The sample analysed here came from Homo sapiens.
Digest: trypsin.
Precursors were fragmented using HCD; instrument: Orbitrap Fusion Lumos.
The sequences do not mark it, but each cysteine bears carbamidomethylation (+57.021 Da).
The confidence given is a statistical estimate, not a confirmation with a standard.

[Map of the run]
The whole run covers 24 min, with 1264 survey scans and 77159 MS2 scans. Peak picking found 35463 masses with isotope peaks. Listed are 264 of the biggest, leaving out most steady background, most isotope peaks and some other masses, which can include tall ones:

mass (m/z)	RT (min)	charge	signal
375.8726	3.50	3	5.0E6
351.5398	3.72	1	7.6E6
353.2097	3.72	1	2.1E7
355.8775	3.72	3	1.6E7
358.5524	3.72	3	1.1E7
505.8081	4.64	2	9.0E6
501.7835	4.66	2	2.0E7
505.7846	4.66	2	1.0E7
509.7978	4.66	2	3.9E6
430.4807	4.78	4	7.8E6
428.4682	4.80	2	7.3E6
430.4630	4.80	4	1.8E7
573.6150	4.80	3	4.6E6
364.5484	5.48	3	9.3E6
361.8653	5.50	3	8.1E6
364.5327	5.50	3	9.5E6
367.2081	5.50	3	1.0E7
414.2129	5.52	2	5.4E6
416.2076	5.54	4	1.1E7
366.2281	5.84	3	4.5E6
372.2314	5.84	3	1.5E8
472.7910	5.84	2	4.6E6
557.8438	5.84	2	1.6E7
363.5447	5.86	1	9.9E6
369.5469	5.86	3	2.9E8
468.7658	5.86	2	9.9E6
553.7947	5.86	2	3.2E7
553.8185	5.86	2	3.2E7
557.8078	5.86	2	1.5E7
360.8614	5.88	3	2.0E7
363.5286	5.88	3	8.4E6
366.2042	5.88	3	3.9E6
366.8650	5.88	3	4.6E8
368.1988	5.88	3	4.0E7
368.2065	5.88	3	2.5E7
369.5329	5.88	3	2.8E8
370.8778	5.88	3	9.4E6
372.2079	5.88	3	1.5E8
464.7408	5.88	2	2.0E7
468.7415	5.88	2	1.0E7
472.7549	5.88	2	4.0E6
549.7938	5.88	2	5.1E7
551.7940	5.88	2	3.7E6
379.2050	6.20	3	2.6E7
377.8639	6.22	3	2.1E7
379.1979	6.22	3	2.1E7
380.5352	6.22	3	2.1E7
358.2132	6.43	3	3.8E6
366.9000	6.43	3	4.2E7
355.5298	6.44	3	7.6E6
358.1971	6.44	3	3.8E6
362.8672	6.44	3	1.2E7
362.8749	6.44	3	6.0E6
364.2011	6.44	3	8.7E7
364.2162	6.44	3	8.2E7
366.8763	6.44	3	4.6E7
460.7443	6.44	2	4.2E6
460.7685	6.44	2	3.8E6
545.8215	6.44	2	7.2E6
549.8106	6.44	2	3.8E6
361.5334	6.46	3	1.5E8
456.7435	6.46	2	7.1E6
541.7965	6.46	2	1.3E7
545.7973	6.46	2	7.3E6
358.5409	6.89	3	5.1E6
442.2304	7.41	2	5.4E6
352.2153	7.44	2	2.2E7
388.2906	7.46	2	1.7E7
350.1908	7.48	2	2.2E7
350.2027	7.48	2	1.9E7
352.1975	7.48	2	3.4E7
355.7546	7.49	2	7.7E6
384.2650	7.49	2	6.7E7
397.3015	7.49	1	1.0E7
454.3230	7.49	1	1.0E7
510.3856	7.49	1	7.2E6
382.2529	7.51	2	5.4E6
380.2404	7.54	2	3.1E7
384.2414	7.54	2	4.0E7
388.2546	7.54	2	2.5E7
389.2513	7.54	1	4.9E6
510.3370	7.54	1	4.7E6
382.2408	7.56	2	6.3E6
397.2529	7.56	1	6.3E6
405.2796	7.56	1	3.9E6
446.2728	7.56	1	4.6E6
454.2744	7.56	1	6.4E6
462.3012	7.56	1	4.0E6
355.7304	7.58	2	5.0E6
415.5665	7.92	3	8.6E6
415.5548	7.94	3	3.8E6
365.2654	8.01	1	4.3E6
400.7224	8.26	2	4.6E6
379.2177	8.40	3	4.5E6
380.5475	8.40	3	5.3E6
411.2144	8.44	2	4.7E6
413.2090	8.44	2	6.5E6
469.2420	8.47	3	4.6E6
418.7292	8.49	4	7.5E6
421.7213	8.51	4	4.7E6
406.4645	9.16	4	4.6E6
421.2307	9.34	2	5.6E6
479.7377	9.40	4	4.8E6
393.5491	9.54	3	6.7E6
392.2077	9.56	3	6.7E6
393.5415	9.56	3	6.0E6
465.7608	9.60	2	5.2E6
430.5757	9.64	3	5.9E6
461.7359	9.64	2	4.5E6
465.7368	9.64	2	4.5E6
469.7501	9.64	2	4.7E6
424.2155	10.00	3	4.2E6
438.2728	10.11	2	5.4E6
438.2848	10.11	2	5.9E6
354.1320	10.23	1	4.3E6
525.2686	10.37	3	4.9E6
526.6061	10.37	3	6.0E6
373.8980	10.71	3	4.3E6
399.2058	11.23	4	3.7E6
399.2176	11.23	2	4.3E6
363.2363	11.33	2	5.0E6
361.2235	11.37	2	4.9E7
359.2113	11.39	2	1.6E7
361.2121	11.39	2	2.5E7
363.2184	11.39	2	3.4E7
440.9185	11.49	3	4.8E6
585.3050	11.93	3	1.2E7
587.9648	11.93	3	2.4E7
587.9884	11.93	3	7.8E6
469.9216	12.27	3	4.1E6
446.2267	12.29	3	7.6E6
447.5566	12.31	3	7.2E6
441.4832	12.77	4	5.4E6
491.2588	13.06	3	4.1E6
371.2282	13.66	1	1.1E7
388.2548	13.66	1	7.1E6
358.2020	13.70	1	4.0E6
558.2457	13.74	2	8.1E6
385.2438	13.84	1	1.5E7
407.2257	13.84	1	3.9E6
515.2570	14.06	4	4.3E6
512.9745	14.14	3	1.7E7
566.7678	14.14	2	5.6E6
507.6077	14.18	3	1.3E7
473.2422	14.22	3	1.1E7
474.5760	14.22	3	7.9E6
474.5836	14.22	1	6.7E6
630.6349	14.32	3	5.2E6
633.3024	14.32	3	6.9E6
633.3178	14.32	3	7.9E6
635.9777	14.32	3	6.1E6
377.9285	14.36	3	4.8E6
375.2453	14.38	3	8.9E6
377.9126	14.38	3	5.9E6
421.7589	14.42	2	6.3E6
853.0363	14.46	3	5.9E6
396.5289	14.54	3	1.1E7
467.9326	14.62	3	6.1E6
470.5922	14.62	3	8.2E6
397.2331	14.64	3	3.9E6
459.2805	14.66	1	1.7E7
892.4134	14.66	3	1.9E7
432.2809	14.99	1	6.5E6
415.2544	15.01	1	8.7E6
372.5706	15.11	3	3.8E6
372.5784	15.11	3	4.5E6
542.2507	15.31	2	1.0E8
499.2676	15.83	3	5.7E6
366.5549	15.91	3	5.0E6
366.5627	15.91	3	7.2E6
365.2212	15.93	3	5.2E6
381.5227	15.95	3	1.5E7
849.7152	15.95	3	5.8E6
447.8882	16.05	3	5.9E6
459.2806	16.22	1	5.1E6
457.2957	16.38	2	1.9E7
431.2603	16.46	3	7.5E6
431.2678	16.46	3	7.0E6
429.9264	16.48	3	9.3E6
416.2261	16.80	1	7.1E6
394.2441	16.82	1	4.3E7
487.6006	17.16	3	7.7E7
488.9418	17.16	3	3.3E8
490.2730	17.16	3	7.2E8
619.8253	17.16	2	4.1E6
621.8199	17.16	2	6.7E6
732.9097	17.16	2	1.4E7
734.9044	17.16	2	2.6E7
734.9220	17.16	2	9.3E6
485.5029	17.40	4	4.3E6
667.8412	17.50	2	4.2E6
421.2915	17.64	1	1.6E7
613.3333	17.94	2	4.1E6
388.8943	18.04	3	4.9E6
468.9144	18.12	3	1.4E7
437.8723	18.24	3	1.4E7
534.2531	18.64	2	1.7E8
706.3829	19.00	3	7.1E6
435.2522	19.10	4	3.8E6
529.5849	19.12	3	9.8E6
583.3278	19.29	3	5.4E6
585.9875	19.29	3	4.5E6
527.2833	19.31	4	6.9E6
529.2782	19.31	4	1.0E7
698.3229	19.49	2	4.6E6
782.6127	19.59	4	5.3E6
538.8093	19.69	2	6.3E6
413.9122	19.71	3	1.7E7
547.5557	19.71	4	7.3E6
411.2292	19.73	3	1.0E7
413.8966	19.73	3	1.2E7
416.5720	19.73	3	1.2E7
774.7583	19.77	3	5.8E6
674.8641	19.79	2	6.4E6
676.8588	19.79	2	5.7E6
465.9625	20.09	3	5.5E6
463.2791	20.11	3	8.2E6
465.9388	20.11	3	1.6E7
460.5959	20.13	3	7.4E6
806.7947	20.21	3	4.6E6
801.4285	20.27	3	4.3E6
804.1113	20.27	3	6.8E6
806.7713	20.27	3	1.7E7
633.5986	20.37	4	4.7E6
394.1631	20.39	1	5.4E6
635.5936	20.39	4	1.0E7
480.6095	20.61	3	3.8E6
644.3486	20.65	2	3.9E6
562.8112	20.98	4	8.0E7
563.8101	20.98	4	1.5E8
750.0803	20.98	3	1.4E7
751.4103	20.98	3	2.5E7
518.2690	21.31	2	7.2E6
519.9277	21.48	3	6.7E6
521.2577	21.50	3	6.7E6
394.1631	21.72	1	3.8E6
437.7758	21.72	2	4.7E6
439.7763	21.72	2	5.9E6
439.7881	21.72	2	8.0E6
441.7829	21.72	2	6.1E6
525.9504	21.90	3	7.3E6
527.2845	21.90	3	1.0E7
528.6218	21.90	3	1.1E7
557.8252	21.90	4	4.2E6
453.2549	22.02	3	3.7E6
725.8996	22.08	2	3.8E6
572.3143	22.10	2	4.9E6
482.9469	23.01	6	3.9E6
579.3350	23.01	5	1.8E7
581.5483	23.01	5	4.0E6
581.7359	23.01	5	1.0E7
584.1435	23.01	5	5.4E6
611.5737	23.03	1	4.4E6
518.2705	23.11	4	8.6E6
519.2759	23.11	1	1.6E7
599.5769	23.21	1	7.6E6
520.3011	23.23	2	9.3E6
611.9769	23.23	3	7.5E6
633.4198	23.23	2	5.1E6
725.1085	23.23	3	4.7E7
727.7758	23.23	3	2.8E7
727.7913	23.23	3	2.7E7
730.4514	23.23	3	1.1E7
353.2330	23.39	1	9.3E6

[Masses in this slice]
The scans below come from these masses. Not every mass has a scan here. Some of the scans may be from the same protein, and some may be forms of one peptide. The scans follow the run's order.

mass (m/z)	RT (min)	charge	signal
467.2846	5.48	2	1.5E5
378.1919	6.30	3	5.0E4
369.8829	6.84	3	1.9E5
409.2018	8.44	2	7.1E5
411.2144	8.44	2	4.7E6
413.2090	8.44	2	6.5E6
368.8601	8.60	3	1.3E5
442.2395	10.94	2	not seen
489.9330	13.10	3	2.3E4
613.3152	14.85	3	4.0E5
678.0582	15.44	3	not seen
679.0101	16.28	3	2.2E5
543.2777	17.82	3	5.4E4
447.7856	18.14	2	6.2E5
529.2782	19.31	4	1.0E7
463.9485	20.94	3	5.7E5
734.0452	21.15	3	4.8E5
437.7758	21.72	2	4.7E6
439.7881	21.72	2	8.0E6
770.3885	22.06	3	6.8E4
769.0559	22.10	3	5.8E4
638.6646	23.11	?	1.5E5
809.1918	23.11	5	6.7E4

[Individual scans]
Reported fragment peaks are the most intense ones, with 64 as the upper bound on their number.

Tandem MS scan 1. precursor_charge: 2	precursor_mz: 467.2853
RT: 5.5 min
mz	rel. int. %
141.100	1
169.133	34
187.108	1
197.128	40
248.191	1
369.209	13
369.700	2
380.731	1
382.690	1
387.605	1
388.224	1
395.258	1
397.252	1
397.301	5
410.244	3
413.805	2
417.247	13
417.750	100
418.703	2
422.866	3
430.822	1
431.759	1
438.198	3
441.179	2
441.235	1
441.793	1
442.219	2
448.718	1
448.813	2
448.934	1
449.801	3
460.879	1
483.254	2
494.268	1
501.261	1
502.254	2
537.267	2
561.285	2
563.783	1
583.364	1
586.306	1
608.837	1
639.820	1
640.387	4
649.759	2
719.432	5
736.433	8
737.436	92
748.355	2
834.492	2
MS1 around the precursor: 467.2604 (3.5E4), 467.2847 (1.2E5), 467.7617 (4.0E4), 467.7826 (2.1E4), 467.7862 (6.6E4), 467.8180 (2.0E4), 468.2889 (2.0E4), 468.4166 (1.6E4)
Assigned peaks: none made
Matches: unknown

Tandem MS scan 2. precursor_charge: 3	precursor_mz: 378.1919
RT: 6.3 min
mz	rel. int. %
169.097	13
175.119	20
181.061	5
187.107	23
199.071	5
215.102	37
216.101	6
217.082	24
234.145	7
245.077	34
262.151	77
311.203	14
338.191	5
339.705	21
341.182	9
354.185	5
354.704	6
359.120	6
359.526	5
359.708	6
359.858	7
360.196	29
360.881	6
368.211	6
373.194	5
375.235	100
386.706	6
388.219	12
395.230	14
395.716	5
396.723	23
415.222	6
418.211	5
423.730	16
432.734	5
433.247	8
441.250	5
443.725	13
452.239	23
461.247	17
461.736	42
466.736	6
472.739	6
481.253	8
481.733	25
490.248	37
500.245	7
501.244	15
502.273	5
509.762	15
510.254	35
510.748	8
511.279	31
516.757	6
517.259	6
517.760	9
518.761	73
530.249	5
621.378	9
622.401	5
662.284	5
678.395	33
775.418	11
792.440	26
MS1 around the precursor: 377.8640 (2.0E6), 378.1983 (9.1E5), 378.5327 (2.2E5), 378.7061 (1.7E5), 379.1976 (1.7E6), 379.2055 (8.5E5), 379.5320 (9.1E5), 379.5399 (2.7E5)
Assigned peaks: none made
Matches: none found

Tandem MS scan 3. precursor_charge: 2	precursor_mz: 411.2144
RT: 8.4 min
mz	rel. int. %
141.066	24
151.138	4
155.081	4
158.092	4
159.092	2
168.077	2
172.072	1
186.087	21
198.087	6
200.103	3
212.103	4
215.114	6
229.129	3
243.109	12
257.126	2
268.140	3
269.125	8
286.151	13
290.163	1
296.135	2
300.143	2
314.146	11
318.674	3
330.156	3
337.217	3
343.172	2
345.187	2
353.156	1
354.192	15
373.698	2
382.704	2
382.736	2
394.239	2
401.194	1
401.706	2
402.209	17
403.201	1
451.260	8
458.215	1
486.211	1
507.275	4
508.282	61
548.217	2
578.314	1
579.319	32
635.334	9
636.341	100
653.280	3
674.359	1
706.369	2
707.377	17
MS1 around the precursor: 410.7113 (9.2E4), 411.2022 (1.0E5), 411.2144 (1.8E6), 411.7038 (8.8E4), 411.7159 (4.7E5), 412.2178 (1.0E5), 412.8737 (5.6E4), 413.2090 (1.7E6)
Assigned peaks:
151.138,y(1)
337.217,y(2)
394.239,y(3)
451.260,y(4)
508.282,y(5)
579.319,y(6)
290.163,y(6)^2
636.341,y(7)
318.674,y(7)^2
707.377,y(8)
354.192,y(8)^2
382.704,y(9)^2
186.087,b(3)
243.109,b(4)
314.146,b(5)
168.077,b(3)-H2O
296.135,b(5)-H2O
353.156,b(6)-H2O
653.280,b(9)-H2O
158.092,a(3)
215.114,a(4)
286.151,a(5)
402.209,prec-H2O^2
172.072,GGG internal
200.103,AGA internal
257.126,GAGA internal
159.092,immonium W
Matches:
1. GGAGAGGGWK[+4.0251] | very high

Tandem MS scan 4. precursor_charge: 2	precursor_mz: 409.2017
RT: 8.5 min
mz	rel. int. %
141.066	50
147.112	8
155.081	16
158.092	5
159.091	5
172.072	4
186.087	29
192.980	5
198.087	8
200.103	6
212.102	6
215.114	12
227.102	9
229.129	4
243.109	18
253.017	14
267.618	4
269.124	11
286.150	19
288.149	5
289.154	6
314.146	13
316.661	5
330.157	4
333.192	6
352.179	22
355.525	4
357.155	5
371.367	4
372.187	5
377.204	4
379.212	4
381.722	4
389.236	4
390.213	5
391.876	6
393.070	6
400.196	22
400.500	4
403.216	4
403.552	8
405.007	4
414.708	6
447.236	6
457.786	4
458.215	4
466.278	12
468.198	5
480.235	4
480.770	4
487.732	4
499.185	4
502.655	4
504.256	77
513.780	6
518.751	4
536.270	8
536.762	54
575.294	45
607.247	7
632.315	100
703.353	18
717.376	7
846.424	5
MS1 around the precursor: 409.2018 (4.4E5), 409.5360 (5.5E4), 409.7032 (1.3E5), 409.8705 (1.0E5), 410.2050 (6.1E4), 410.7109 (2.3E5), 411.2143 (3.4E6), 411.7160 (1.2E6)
Relative to scan 3, the neutral mass is about 4.03 Da lighter. Recurring here: that scan's b(3), b(4) and b(5). Moved by the same mass: scan 3's y(1) to 147.112, y(2) to 333.192, y(3) to 390.213, y(4) to 447.236, y(5) to 504.256.
Assigned peaks:
147.112,y(1)
333.192,y(2)
390.213,y(3)
447.236,y(4)
504.256,y(5)
575.294,y(6)
288.149,y(6)^2
632.315,y(7)
316.661,y(7)^2
703.353,y(8)
352.179,y(8)^2
186.087,b(3)
243.109,b(4)
314.146,b(5)
158.092,a(3)
215.114,a(4)
286.150,a(5)
400.196,prec-H2O^2
172.072,GGG internal
200.103,AGA internal
159.091,immonium W
Matches:
1. GGAGAGGGWK | very high

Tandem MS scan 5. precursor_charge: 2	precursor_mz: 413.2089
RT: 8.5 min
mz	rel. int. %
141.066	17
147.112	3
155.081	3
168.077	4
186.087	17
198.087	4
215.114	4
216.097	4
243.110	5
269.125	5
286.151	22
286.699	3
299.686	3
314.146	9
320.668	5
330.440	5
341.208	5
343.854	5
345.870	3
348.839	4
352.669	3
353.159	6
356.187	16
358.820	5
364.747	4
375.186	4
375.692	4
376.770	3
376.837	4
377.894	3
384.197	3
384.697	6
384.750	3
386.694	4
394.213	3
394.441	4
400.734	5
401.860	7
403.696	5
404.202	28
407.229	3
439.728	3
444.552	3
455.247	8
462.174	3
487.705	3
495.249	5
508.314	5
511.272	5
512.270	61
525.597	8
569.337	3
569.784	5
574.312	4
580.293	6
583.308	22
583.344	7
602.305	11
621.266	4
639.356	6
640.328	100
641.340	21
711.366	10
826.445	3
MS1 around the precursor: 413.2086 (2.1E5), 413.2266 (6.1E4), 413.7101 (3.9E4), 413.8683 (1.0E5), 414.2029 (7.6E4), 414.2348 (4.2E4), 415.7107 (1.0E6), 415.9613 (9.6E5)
Compared with scan 4, this peptide measures about 8.01 Da heavier. The peaks in common include that scan's b(3), b(4) and b(5). Shifted by that mass: that scan's y(2) to 341.208, y(4) to 455.247, y(5) to 512.270, y(6) to 583.308, y(7) to 640.328.
Assigned peaks:
341.208,y(2)
455.247,y(4)
512.270,y(5)
583.308,y(6)
640.328,y(7)
320.668,y(7)^2
711.366,y(8)
356.187,y(8)^2
384.697,y(9)^2
186.087,b(3)
243.110,b(4)
314.146,b(5)
495.249,y(5)-NH3
168.077,b(3)-H2O
353.159,b(6)-H2O
215.114,a(4)
286.151,a(5)
404.202,prec-H2O^2
Matches:
1. GGAGAGGGWK[+8.0142] | very high

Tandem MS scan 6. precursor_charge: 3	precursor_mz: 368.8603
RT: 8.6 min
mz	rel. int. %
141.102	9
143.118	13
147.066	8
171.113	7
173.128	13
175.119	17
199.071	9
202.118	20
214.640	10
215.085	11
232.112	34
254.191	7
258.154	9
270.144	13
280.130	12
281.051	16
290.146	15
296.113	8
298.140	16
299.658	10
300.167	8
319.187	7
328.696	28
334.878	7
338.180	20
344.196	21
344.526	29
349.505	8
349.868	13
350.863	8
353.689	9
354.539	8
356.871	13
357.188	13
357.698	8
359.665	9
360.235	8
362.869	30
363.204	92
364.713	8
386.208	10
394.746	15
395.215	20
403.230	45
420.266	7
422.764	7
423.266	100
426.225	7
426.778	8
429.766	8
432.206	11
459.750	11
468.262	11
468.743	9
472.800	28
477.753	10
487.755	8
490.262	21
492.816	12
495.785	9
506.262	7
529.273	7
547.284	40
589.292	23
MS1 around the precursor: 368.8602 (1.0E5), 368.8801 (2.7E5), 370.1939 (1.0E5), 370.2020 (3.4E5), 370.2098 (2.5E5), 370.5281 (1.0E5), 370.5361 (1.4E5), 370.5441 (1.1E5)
Assigned peaks:
175.119,y(1)
290.146,y(2)
403.230,y(3)
202.118,y(3)^2
490.262,y(4)
547.284,y(5)
395.215,y(6)^2
386.208,y(3)-NH3
529.273,y(5)-H2O
199.071,b(2)-H2O
298.140,b(3)-H2O
Matches:
1. ESVK[+114.0429]GSLDR | very high

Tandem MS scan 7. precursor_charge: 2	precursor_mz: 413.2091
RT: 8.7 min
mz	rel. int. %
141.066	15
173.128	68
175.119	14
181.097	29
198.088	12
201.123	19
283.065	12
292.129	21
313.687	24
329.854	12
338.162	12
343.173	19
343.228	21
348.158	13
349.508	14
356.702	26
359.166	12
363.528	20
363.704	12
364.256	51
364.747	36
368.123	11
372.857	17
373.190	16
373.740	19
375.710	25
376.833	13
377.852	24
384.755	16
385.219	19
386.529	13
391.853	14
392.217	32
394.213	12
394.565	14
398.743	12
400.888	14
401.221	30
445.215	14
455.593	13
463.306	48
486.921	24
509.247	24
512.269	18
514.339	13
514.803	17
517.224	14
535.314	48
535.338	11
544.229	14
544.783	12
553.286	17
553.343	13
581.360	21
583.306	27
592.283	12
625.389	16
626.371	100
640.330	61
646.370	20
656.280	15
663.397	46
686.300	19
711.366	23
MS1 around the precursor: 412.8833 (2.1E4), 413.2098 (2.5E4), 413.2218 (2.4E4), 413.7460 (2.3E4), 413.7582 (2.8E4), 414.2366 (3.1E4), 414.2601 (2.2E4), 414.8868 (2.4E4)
Same precursor as scan 5 and at about the same time. Recurring here: that scan's y(5), y(6), y(7) and y(8).
Assigned peaks:
512.269,y(5)
583.306,y(6)
640.330,y(7)
711.366,y(8)
Matches:
1. GGAGAGGGWK[+8.0142] | moderate

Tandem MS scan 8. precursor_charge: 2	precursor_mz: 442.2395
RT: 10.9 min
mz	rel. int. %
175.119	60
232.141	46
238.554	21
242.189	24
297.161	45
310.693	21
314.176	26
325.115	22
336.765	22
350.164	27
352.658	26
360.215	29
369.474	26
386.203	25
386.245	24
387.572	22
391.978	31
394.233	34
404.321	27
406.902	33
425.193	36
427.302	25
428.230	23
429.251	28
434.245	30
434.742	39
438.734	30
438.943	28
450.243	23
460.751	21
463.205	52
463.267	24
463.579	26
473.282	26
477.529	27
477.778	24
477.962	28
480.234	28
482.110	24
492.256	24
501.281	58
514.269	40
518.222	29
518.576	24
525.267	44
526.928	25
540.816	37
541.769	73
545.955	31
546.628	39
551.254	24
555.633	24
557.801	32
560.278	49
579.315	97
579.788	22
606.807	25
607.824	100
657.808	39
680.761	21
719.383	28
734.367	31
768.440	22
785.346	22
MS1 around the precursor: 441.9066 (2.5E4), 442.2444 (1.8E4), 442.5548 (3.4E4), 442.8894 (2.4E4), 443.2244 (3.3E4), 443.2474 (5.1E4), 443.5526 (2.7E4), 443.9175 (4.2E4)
Assigned peaks: none made
Matches: none found

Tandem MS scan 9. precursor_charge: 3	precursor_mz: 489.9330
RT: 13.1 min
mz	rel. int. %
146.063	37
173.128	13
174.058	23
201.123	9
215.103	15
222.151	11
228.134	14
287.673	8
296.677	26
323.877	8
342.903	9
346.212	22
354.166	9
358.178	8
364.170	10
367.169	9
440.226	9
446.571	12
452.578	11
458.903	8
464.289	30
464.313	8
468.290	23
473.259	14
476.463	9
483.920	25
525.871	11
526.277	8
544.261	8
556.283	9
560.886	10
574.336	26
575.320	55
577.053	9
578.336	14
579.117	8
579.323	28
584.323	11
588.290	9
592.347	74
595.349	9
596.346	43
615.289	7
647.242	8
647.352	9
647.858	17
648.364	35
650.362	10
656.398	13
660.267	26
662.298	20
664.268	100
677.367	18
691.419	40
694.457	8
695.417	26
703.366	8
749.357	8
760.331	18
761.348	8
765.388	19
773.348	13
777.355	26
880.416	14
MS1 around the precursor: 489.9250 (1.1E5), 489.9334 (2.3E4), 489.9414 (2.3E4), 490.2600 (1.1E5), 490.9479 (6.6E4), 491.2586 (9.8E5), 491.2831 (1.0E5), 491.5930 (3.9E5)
Assigned peaks: none made
Matches: no peptide assigned

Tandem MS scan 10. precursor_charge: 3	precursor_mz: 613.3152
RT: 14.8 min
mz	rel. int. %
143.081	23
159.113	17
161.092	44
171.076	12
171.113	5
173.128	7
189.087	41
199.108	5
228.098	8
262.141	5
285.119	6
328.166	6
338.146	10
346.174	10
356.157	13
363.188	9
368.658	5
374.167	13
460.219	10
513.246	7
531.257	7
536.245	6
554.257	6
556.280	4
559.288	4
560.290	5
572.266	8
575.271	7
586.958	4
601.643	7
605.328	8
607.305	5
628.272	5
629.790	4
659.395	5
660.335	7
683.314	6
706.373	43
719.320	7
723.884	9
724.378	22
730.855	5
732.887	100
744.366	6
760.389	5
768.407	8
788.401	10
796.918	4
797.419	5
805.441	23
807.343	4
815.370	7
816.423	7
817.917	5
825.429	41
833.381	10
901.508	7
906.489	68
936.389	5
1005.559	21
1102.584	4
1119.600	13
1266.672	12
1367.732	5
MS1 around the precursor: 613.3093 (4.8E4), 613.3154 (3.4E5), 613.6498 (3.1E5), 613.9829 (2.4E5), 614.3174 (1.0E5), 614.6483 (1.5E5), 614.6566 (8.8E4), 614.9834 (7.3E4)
Assigned peaks:
262.141,y(2)
363.188,y(3)
605.328,y(4)
706.373,y(5)
805.441,y(6)
906.489,y(7)
1005.559,y(8)
1119.600,y(9)
1266.672,y(10)
732.887,y(12)^2
768.407,y(13)^2
796.918,y(14)^2
825.429,y(15)^2
189.087,b(2)
374.167,b(5)
572.266,b(7)
833.381,b(9)
1102.584,y(9)-NH3
723.884,y(12)-H2O^2
724.378,y(12)-NH3^2
816.423,y(15)-H2O^2
171.076,b(2)-H2O
228.098,b(3)-H2O
285.119,b(4)-H2O
356.157,b(5)-H2O
554.257,b(7)-H2O
815.370,b(9)-H2O
161.092,a(2)
346.174,a(5)
171.113,PT-CO internal
199.108,PT internal
460.219,PTFN internal
559.288,PTFNV internal
660.335,PTFNVT internal
797.419,y(14)^2 iso1
Matches:
1. STGGAPTFNVTVTK[+114.0429]TDK | very high

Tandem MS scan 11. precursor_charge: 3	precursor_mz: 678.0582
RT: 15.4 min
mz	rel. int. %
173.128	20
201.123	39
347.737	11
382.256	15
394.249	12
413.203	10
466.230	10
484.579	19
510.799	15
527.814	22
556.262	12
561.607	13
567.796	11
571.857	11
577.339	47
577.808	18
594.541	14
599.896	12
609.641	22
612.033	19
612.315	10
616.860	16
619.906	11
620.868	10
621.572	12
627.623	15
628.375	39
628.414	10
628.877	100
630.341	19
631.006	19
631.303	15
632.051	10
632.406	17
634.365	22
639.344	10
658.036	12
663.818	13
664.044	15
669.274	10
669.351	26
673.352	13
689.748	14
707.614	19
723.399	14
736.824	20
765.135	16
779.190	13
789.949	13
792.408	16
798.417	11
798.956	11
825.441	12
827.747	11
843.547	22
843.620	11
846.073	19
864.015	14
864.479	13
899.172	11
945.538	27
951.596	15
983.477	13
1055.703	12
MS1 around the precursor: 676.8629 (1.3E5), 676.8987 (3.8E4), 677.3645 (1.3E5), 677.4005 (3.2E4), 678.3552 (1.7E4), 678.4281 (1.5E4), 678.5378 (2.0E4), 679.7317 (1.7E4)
Assigned peaks: none made
Matches: none found

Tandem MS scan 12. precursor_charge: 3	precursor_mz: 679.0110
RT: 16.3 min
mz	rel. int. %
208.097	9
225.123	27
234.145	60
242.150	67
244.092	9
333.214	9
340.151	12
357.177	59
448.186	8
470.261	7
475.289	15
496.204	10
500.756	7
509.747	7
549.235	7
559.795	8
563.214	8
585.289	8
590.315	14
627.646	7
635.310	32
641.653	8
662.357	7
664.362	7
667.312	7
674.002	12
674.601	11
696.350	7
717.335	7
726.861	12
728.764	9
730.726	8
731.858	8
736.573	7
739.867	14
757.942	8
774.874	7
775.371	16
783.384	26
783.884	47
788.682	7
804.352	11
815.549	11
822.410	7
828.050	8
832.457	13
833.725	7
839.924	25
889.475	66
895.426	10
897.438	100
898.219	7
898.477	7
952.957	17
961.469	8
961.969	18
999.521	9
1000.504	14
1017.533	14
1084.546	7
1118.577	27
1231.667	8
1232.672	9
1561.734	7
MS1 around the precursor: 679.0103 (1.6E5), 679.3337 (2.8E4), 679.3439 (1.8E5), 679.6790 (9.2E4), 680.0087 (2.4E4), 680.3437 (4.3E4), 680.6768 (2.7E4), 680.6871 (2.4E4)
Assigned peaks:
234.145,y(2)
333.214,y(3)
475.289,y(5)
590.315,y(6)
832.457,y(7)
889.475,y(8)
1017.533,y(9)
1118.577,y(10)
559.795,y(10)^2
1231.667,y(11)
696.350,y(12)^2
739.867,y(13)^2
783.384,y(14)^2
839.924,y(15)^2
897.438,y(16)^2
961.469,y(17)^2
242.150,b(2)
357.177,b(3)
470.261,b(4)
804.352,b(7)
999.521,y(9)-H2O
1000.504,y(9)-NH3
500.756,y(9)-NH3^2
774.874,y(14)-NH3^2
952.957,y(17)-NH3^2
225.123,b(2)-NH3
340.151,b(3)-NH3
244.092,QD internal
448.186,LSSC internal
783.884,y(14)^2 iso1
961.969,y(17)^2 iso1
1232.672,y(11) iso1
Matches:
1. LQDLSSCITQGK[+114.0429]DAAVSK | very high

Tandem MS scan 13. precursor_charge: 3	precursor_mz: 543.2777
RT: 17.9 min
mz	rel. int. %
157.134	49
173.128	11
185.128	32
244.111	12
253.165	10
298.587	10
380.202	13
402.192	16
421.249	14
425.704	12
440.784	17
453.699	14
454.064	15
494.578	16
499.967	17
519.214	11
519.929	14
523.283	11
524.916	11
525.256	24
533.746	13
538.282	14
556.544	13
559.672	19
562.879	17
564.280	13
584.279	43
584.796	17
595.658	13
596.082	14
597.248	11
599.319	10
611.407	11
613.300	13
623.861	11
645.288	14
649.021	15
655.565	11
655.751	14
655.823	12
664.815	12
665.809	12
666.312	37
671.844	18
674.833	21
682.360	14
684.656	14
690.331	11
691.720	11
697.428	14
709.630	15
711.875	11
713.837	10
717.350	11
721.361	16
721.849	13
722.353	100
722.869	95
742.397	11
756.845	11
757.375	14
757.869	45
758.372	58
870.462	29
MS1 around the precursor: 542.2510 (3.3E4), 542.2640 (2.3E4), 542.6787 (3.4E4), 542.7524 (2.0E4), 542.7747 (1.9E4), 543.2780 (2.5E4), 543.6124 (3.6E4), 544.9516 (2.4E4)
Assigned peaks:
402.192,y(3)
742.397,y(6)
870.462,y(7)
584.279,y(9)^2
665.809,y(10)^2
722.353,y(11)^2
757.869,y(12)^2
185.128,b(2)
758.372,b(6)
713.837,y(11)-NH3^2
157.134,a(2)
Matches:
1. IALYCHQLNICSK[+8.0142] | very high

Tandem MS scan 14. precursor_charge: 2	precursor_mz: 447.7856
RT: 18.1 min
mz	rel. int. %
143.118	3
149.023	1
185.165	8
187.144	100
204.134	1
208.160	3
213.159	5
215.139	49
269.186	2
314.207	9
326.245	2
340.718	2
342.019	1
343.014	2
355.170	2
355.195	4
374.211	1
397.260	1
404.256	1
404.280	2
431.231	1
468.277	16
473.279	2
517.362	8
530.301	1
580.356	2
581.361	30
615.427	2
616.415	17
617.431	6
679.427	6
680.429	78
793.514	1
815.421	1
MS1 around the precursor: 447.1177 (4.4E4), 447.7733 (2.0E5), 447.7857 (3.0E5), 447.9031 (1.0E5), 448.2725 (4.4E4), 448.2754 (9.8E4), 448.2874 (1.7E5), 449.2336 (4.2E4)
Assigned peaks:
208.160,y(2)
355.195,y(3)
468.277,y(4)
581.361,y(5)
680.429,y(6)
340.718,y(6)^2
793.514,y(7)
397.260,y(7)^2
215.139,b(2)
314.207,b(3)
404.280,y(4)-CH4SO
517.362,y(5)-CH4SO
187.144,a(2)
185.165,LV-CO internal
213.159,LV internal
326.245,LVL internal
374.211,LLM[+15.9949] internal
431.231,LLM[+15.9949]G internal
473.279,VLLM[+15.9949] internal
Matches:
1. TLVLLM[+15.9949]GK[+4.0251] | very high

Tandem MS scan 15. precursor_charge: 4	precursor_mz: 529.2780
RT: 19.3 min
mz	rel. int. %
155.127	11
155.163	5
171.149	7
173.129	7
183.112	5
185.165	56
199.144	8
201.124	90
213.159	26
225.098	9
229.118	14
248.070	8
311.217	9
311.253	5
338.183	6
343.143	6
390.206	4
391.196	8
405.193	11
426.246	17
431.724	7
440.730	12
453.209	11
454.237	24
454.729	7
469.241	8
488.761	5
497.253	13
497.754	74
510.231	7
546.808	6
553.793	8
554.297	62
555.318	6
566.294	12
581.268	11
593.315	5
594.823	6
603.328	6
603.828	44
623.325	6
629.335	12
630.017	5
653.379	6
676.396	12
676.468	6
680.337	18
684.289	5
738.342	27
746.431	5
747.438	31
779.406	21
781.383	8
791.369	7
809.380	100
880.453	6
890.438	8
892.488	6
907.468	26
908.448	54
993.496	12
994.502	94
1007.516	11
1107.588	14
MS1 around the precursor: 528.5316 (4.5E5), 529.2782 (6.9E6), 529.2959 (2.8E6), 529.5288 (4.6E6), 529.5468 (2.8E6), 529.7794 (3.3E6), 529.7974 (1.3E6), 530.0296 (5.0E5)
Assigned peaks: none made
Matches: no confident match

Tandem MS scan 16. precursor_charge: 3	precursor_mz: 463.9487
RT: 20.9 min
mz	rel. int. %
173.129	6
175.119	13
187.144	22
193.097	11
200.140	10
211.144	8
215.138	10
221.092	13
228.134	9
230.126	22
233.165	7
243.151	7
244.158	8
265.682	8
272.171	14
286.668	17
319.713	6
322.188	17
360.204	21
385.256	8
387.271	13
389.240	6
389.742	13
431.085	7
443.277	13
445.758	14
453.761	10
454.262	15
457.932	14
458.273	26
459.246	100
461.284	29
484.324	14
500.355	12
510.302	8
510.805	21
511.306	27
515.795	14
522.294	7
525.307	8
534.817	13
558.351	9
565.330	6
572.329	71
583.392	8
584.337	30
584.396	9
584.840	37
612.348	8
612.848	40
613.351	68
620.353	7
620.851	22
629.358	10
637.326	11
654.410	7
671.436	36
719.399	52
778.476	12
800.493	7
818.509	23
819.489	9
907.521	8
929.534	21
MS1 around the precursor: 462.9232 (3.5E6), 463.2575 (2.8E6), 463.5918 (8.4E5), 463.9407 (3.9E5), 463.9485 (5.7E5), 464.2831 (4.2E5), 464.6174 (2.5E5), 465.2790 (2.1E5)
Assigned peaks: none made
Matches: unidentified

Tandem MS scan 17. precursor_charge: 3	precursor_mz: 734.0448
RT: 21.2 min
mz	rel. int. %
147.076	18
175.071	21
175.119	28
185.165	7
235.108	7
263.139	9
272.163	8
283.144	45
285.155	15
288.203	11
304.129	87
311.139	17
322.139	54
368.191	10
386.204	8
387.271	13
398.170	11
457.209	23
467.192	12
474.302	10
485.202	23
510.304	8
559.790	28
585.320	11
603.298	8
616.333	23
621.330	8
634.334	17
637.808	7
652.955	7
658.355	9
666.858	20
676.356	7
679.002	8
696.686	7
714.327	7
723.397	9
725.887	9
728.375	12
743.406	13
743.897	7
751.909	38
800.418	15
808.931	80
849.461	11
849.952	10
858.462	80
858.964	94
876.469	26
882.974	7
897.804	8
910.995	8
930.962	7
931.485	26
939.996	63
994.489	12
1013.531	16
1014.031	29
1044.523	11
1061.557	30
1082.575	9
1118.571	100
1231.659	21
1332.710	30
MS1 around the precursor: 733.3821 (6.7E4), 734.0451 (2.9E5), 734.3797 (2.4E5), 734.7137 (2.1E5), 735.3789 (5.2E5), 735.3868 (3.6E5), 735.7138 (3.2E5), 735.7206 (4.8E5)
Assigned peaks:
175.119,y(1)
288.203,y(2)
387.271,y(3)
474.302,y(4)
634.334,y(5)
876.469,y(6)
1061.557,y(8)
1118.571,y(9)
559.790,y(9)^2
1231.659,y(10)
616.333,y(10)^2
1332.710,y(11)
666.858,y(11)^2
723.397,y(12)^2
751.909,y(13)^2
808.931,y(14)^2
858.462,y(15)^2
939.996,y(16)^2
1013.531,y(17)^2
175.071,b(2)
322.139,b(3)
485.202,b(4)
1044.523,y(8)-NH3
800.418,y(14)-NH3^2
849.461,y(15)-H2O^2
849.952,y(15)-NH3^2
931.485,y(16)-NH3^2
304.129,b(3)-H2O
467.192,b(4)-H2O
147.076,a(2)
457.209,a(4)
728.375,prec-NH3^3
235.108,SF internal
263.139,YV internal
272.163,GLT internal
283.144,FY-CO internal
285.155,NGL internal
311.139,FY internal
386.204,NGLT internal
398.170,SFY internal
858.964,y(15)^2 iso1
1014.031,y(17)^2 iso1
Matches:
1. SSFYVNGLTLGGQK[+114.0429]CSVIR | very high

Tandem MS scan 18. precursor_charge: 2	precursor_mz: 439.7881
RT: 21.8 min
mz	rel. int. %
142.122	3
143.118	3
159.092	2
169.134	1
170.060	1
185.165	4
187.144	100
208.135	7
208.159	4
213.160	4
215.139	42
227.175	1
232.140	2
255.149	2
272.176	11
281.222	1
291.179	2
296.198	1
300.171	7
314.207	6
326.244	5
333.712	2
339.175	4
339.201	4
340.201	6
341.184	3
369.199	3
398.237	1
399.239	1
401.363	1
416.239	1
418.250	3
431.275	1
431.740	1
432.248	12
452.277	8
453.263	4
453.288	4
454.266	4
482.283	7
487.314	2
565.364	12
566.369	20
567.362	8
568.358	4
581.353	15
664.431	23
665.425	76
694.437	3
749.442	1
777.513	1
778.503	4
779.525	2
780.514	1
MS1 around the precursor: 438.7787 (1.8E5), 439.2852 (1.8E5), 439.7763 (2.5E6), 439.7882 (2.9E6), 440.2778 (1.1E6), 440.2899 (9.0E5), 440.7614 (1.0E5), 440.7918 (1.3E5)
Against scan 14, this peptide measures about 16.00 Da lighter. Shared peaks include that scan's b(2), b(3) and y(2). Shifted by that mass: that scan's y(3) to 339.201, y(4) to 452.277, y(5) to 565.364, y(6) to 664.431, y(7) to 777.513.
Assigned peaks:
208.159,y(2)
339.201,y(3)
452.277,y(4)
565.364,y(5)
664.431,y(6)
777.513,y(7)
215.139,b(2)
314.207,b(3)
296.198,b(3)-H2O
187.144,a(2)
431.275,prec-NH3^2
185.165,LV-CO internal
213.160,LV internal
227.175,LL internal
326.244,LVL internal
Matches:
1. TLVLLMGK[+4.0251] | very high

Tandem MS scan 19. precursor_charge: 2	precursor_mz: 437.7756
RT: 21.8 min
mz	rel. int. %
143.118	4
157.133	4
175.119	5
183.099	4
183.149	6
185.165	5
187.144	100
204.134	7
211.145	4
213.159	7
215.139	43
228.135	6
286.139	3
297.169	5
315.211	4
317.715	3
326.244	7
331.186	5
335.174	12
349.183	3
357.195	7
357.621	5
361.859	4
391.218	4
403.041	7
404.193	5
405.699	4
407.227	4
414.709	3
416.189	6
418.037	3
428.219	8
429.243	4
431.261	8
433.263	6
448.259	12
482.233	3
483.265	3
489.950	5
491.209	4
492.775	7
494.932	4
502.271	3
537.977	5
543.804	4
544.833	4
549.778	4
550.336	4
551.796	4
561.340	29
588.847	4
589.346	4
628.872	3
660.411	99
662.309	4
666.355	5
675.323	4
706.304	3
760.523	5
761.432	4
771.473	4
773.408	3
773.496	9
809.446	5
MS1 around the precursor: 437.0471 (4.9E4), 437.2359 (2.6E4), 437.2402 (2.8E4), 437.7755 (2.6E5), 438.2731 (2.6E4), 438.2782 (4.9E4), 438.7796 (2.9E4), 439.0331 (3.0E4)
Compared with scan 18, this peptide measures about 4.02 Da lighter. Recurring here: that scan's b(2). Moved by the same mass: scan 18's y(2) to 204.134, y(3) to 335.174, y(4) to 448.259, y(5) to 561.340, y(6) to 660.411.
Assigned peaks:
204.134,y(2)
335.174,y(3)
448.259,y(4)
561.340,y(5)
660.411,y(6)
773.496,y(7)
215.139,b(2)
187.144,a(2)
185.165,LV-CO internal
213.159,LV internal
326.244,LVL internal
Matches:
1. TLVLLMGK | very high

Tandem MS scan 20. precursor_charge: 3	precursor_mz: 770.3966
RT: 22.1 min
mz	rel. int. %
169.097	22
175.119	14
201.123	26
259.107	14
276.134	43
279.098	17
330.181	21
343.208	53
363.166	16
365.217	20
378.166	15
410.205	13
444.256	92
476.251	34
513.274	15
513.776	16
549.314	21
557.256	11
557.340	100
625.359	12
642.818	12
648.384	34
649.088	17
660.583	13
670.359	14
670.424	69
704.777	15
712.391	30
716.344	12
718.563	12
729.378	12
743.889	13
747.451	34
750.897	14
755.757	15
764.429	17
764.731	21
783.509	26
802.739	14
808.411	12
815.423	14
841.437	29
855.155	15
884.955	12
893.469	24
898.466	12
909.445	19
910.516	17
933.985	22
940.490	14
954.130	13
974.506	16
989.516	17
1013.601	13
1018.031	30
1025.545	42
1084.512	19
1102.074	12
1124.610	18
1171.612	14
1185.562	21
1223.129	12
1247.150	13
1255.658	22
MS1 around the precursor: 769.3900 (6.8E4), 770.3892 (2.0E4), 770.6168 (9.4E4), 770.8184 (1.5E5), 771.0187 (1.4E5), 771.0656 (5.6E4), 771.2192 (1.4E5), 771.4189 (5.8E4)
Assigned peaks:
625.359,y(5)
712.391,y(6)
841.437,y(7)
1084.512,y(9)
1185.562,y(10)
642.818,y(11)^2
549.314,b(6)
648.384,b(7)
747.451,b(8)
910.516,b(9)
1025.545,b(10)
513.274,b(10)^2
1124.610,b(11)
476.251,y(8)-H2O^2
378.166,VYD internal
513.776,b(10)^2 iso1
Matches:
1. GAHGIIVVYDVTDQESFNNVK[+4.0251] | very high

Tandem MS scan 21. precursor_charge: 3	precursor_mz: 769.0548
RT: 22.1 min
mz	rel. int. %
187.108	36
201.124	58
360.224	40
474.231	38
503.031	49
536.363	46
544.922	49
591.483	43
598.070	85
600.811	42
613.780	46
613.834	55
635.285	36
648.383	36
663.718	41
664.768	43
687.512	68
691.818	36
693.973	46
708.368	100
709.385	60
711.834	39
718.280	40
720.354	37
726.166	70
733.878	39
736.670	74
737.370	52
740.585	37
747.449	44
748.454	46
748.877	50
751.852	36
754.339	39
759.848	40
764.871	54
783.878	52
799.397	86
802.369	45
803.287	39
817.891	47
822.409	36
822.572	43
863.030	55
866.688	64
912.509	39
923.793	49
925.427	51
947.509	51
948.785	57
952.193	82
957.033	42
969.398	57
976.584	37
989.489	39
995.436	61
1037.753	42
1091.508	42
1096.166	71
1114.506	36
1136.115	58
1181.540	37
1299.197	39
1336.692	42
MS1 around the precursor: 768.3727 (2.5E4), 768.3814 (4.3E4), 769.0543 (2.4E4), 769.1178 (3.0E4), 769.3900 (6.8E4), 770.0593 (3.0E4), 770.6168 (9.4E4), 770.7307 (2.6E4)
Against scan 20, this peptide measures about 4.03 Da lighter. Recurring here: that scan's b(7) and b(8). Shifted by that mass: scan 20's y(6) to 708.368, y(10) to 1181.540.
Assigned peaks:
360.224,y(3)
708.368,y(6)
1181.540,y(10)
648.383,b(7)
747.449,b(8)
799.397,b(15)^2
474.231,y(8)-H2O^2
Matches:
1. GAHGIIVVYDVTDQESFNNVK | high

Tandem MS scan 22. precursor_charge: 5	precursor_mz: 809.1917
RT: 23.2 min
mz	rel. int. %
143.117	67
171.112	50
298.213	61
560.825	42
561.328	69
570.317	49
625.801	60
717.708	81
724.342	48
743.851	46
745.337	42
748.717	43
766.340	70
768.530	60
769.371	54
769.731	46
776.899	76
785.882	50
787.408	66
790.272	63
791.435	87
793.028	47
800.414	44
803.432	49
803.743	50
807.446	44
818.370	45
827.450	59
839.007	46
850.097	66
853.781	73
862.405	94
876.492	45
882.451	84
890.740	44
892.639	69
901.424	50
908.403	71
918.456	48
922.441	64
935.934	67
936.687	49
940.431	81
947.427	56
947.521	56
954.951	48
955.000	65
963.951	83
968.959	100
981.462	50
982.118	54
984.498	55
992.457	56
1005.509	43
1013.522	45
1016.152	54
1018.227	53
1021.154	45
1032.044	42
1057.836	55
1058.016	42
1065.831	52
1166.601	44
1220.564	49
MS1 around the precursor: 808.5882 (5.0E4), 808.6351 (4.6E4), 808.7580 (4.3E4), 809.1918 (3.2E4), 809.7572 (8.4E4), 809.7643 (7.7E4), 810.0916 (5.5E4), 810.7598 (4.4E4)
Assigned peaks: none made
Matches: unknown

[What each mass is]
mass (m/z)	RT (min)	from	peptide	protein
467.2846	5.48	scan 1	unknown	-
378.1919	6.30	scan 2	unknown	-
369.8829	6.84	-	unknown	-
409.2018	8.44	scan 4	GGAGAGGGWK	GLG1
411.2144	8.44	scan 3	GGAGAGGGWK[+4.0251]	GLG1
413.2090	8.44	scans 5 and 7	GGAGAGGGWK[+8.0142]	GLG1
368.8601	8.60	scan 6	ESVK[+114.0429]GSLDR	DCUN1D1
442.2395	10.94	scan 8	unknown	-
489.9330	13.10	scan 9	unknown	-
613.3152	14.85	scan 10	STGGAPTFNVTVTK[+114.0429]TDK	PFN1
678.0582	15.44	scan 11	unknown	-
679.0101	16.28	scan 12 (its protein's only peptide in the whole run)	LQDLSSCITQGK[+114.0429]DAAVSK	PML (rests on one peptide)
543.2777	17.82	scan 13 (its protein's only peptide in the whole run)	IALYCHQLNICSK[+8.0142]	CTNNA1 (or a close relative) (rests on one peptide)
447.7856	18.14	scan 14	TLVLLM[+15.9949]GK[+4.0251]	PFN1
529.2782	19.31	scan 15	unknown	-
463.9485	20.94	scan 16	unknown	-
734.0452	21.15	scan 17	SSFYVNGLTLGGQK[+114.0429]CSVIR	PFN1
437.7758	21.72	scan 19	TLVLLMGK	PFN1
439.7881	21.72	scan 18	TLVLLMGK[+4.0251]	PFN1
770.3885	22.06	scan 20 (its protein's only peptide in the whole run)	GAHGIIVVYDVTDQESFNNVK[+4.0251]	RAB1A (rests on one peptide)
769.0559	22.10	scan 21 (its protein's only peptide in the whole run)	GAHGIIVVYDVTDQESFNNVK	RAB1A (rests on one peptide)
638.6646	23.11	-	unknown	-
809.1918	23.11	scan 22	unknown	-

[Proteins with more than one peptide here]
- Scans 10, 14, 17, 18 and 19: 3 peptides of Profilin-1 (PFN1, P07737). These scans cover residues 57-75 and 92-116 of its 140 residues.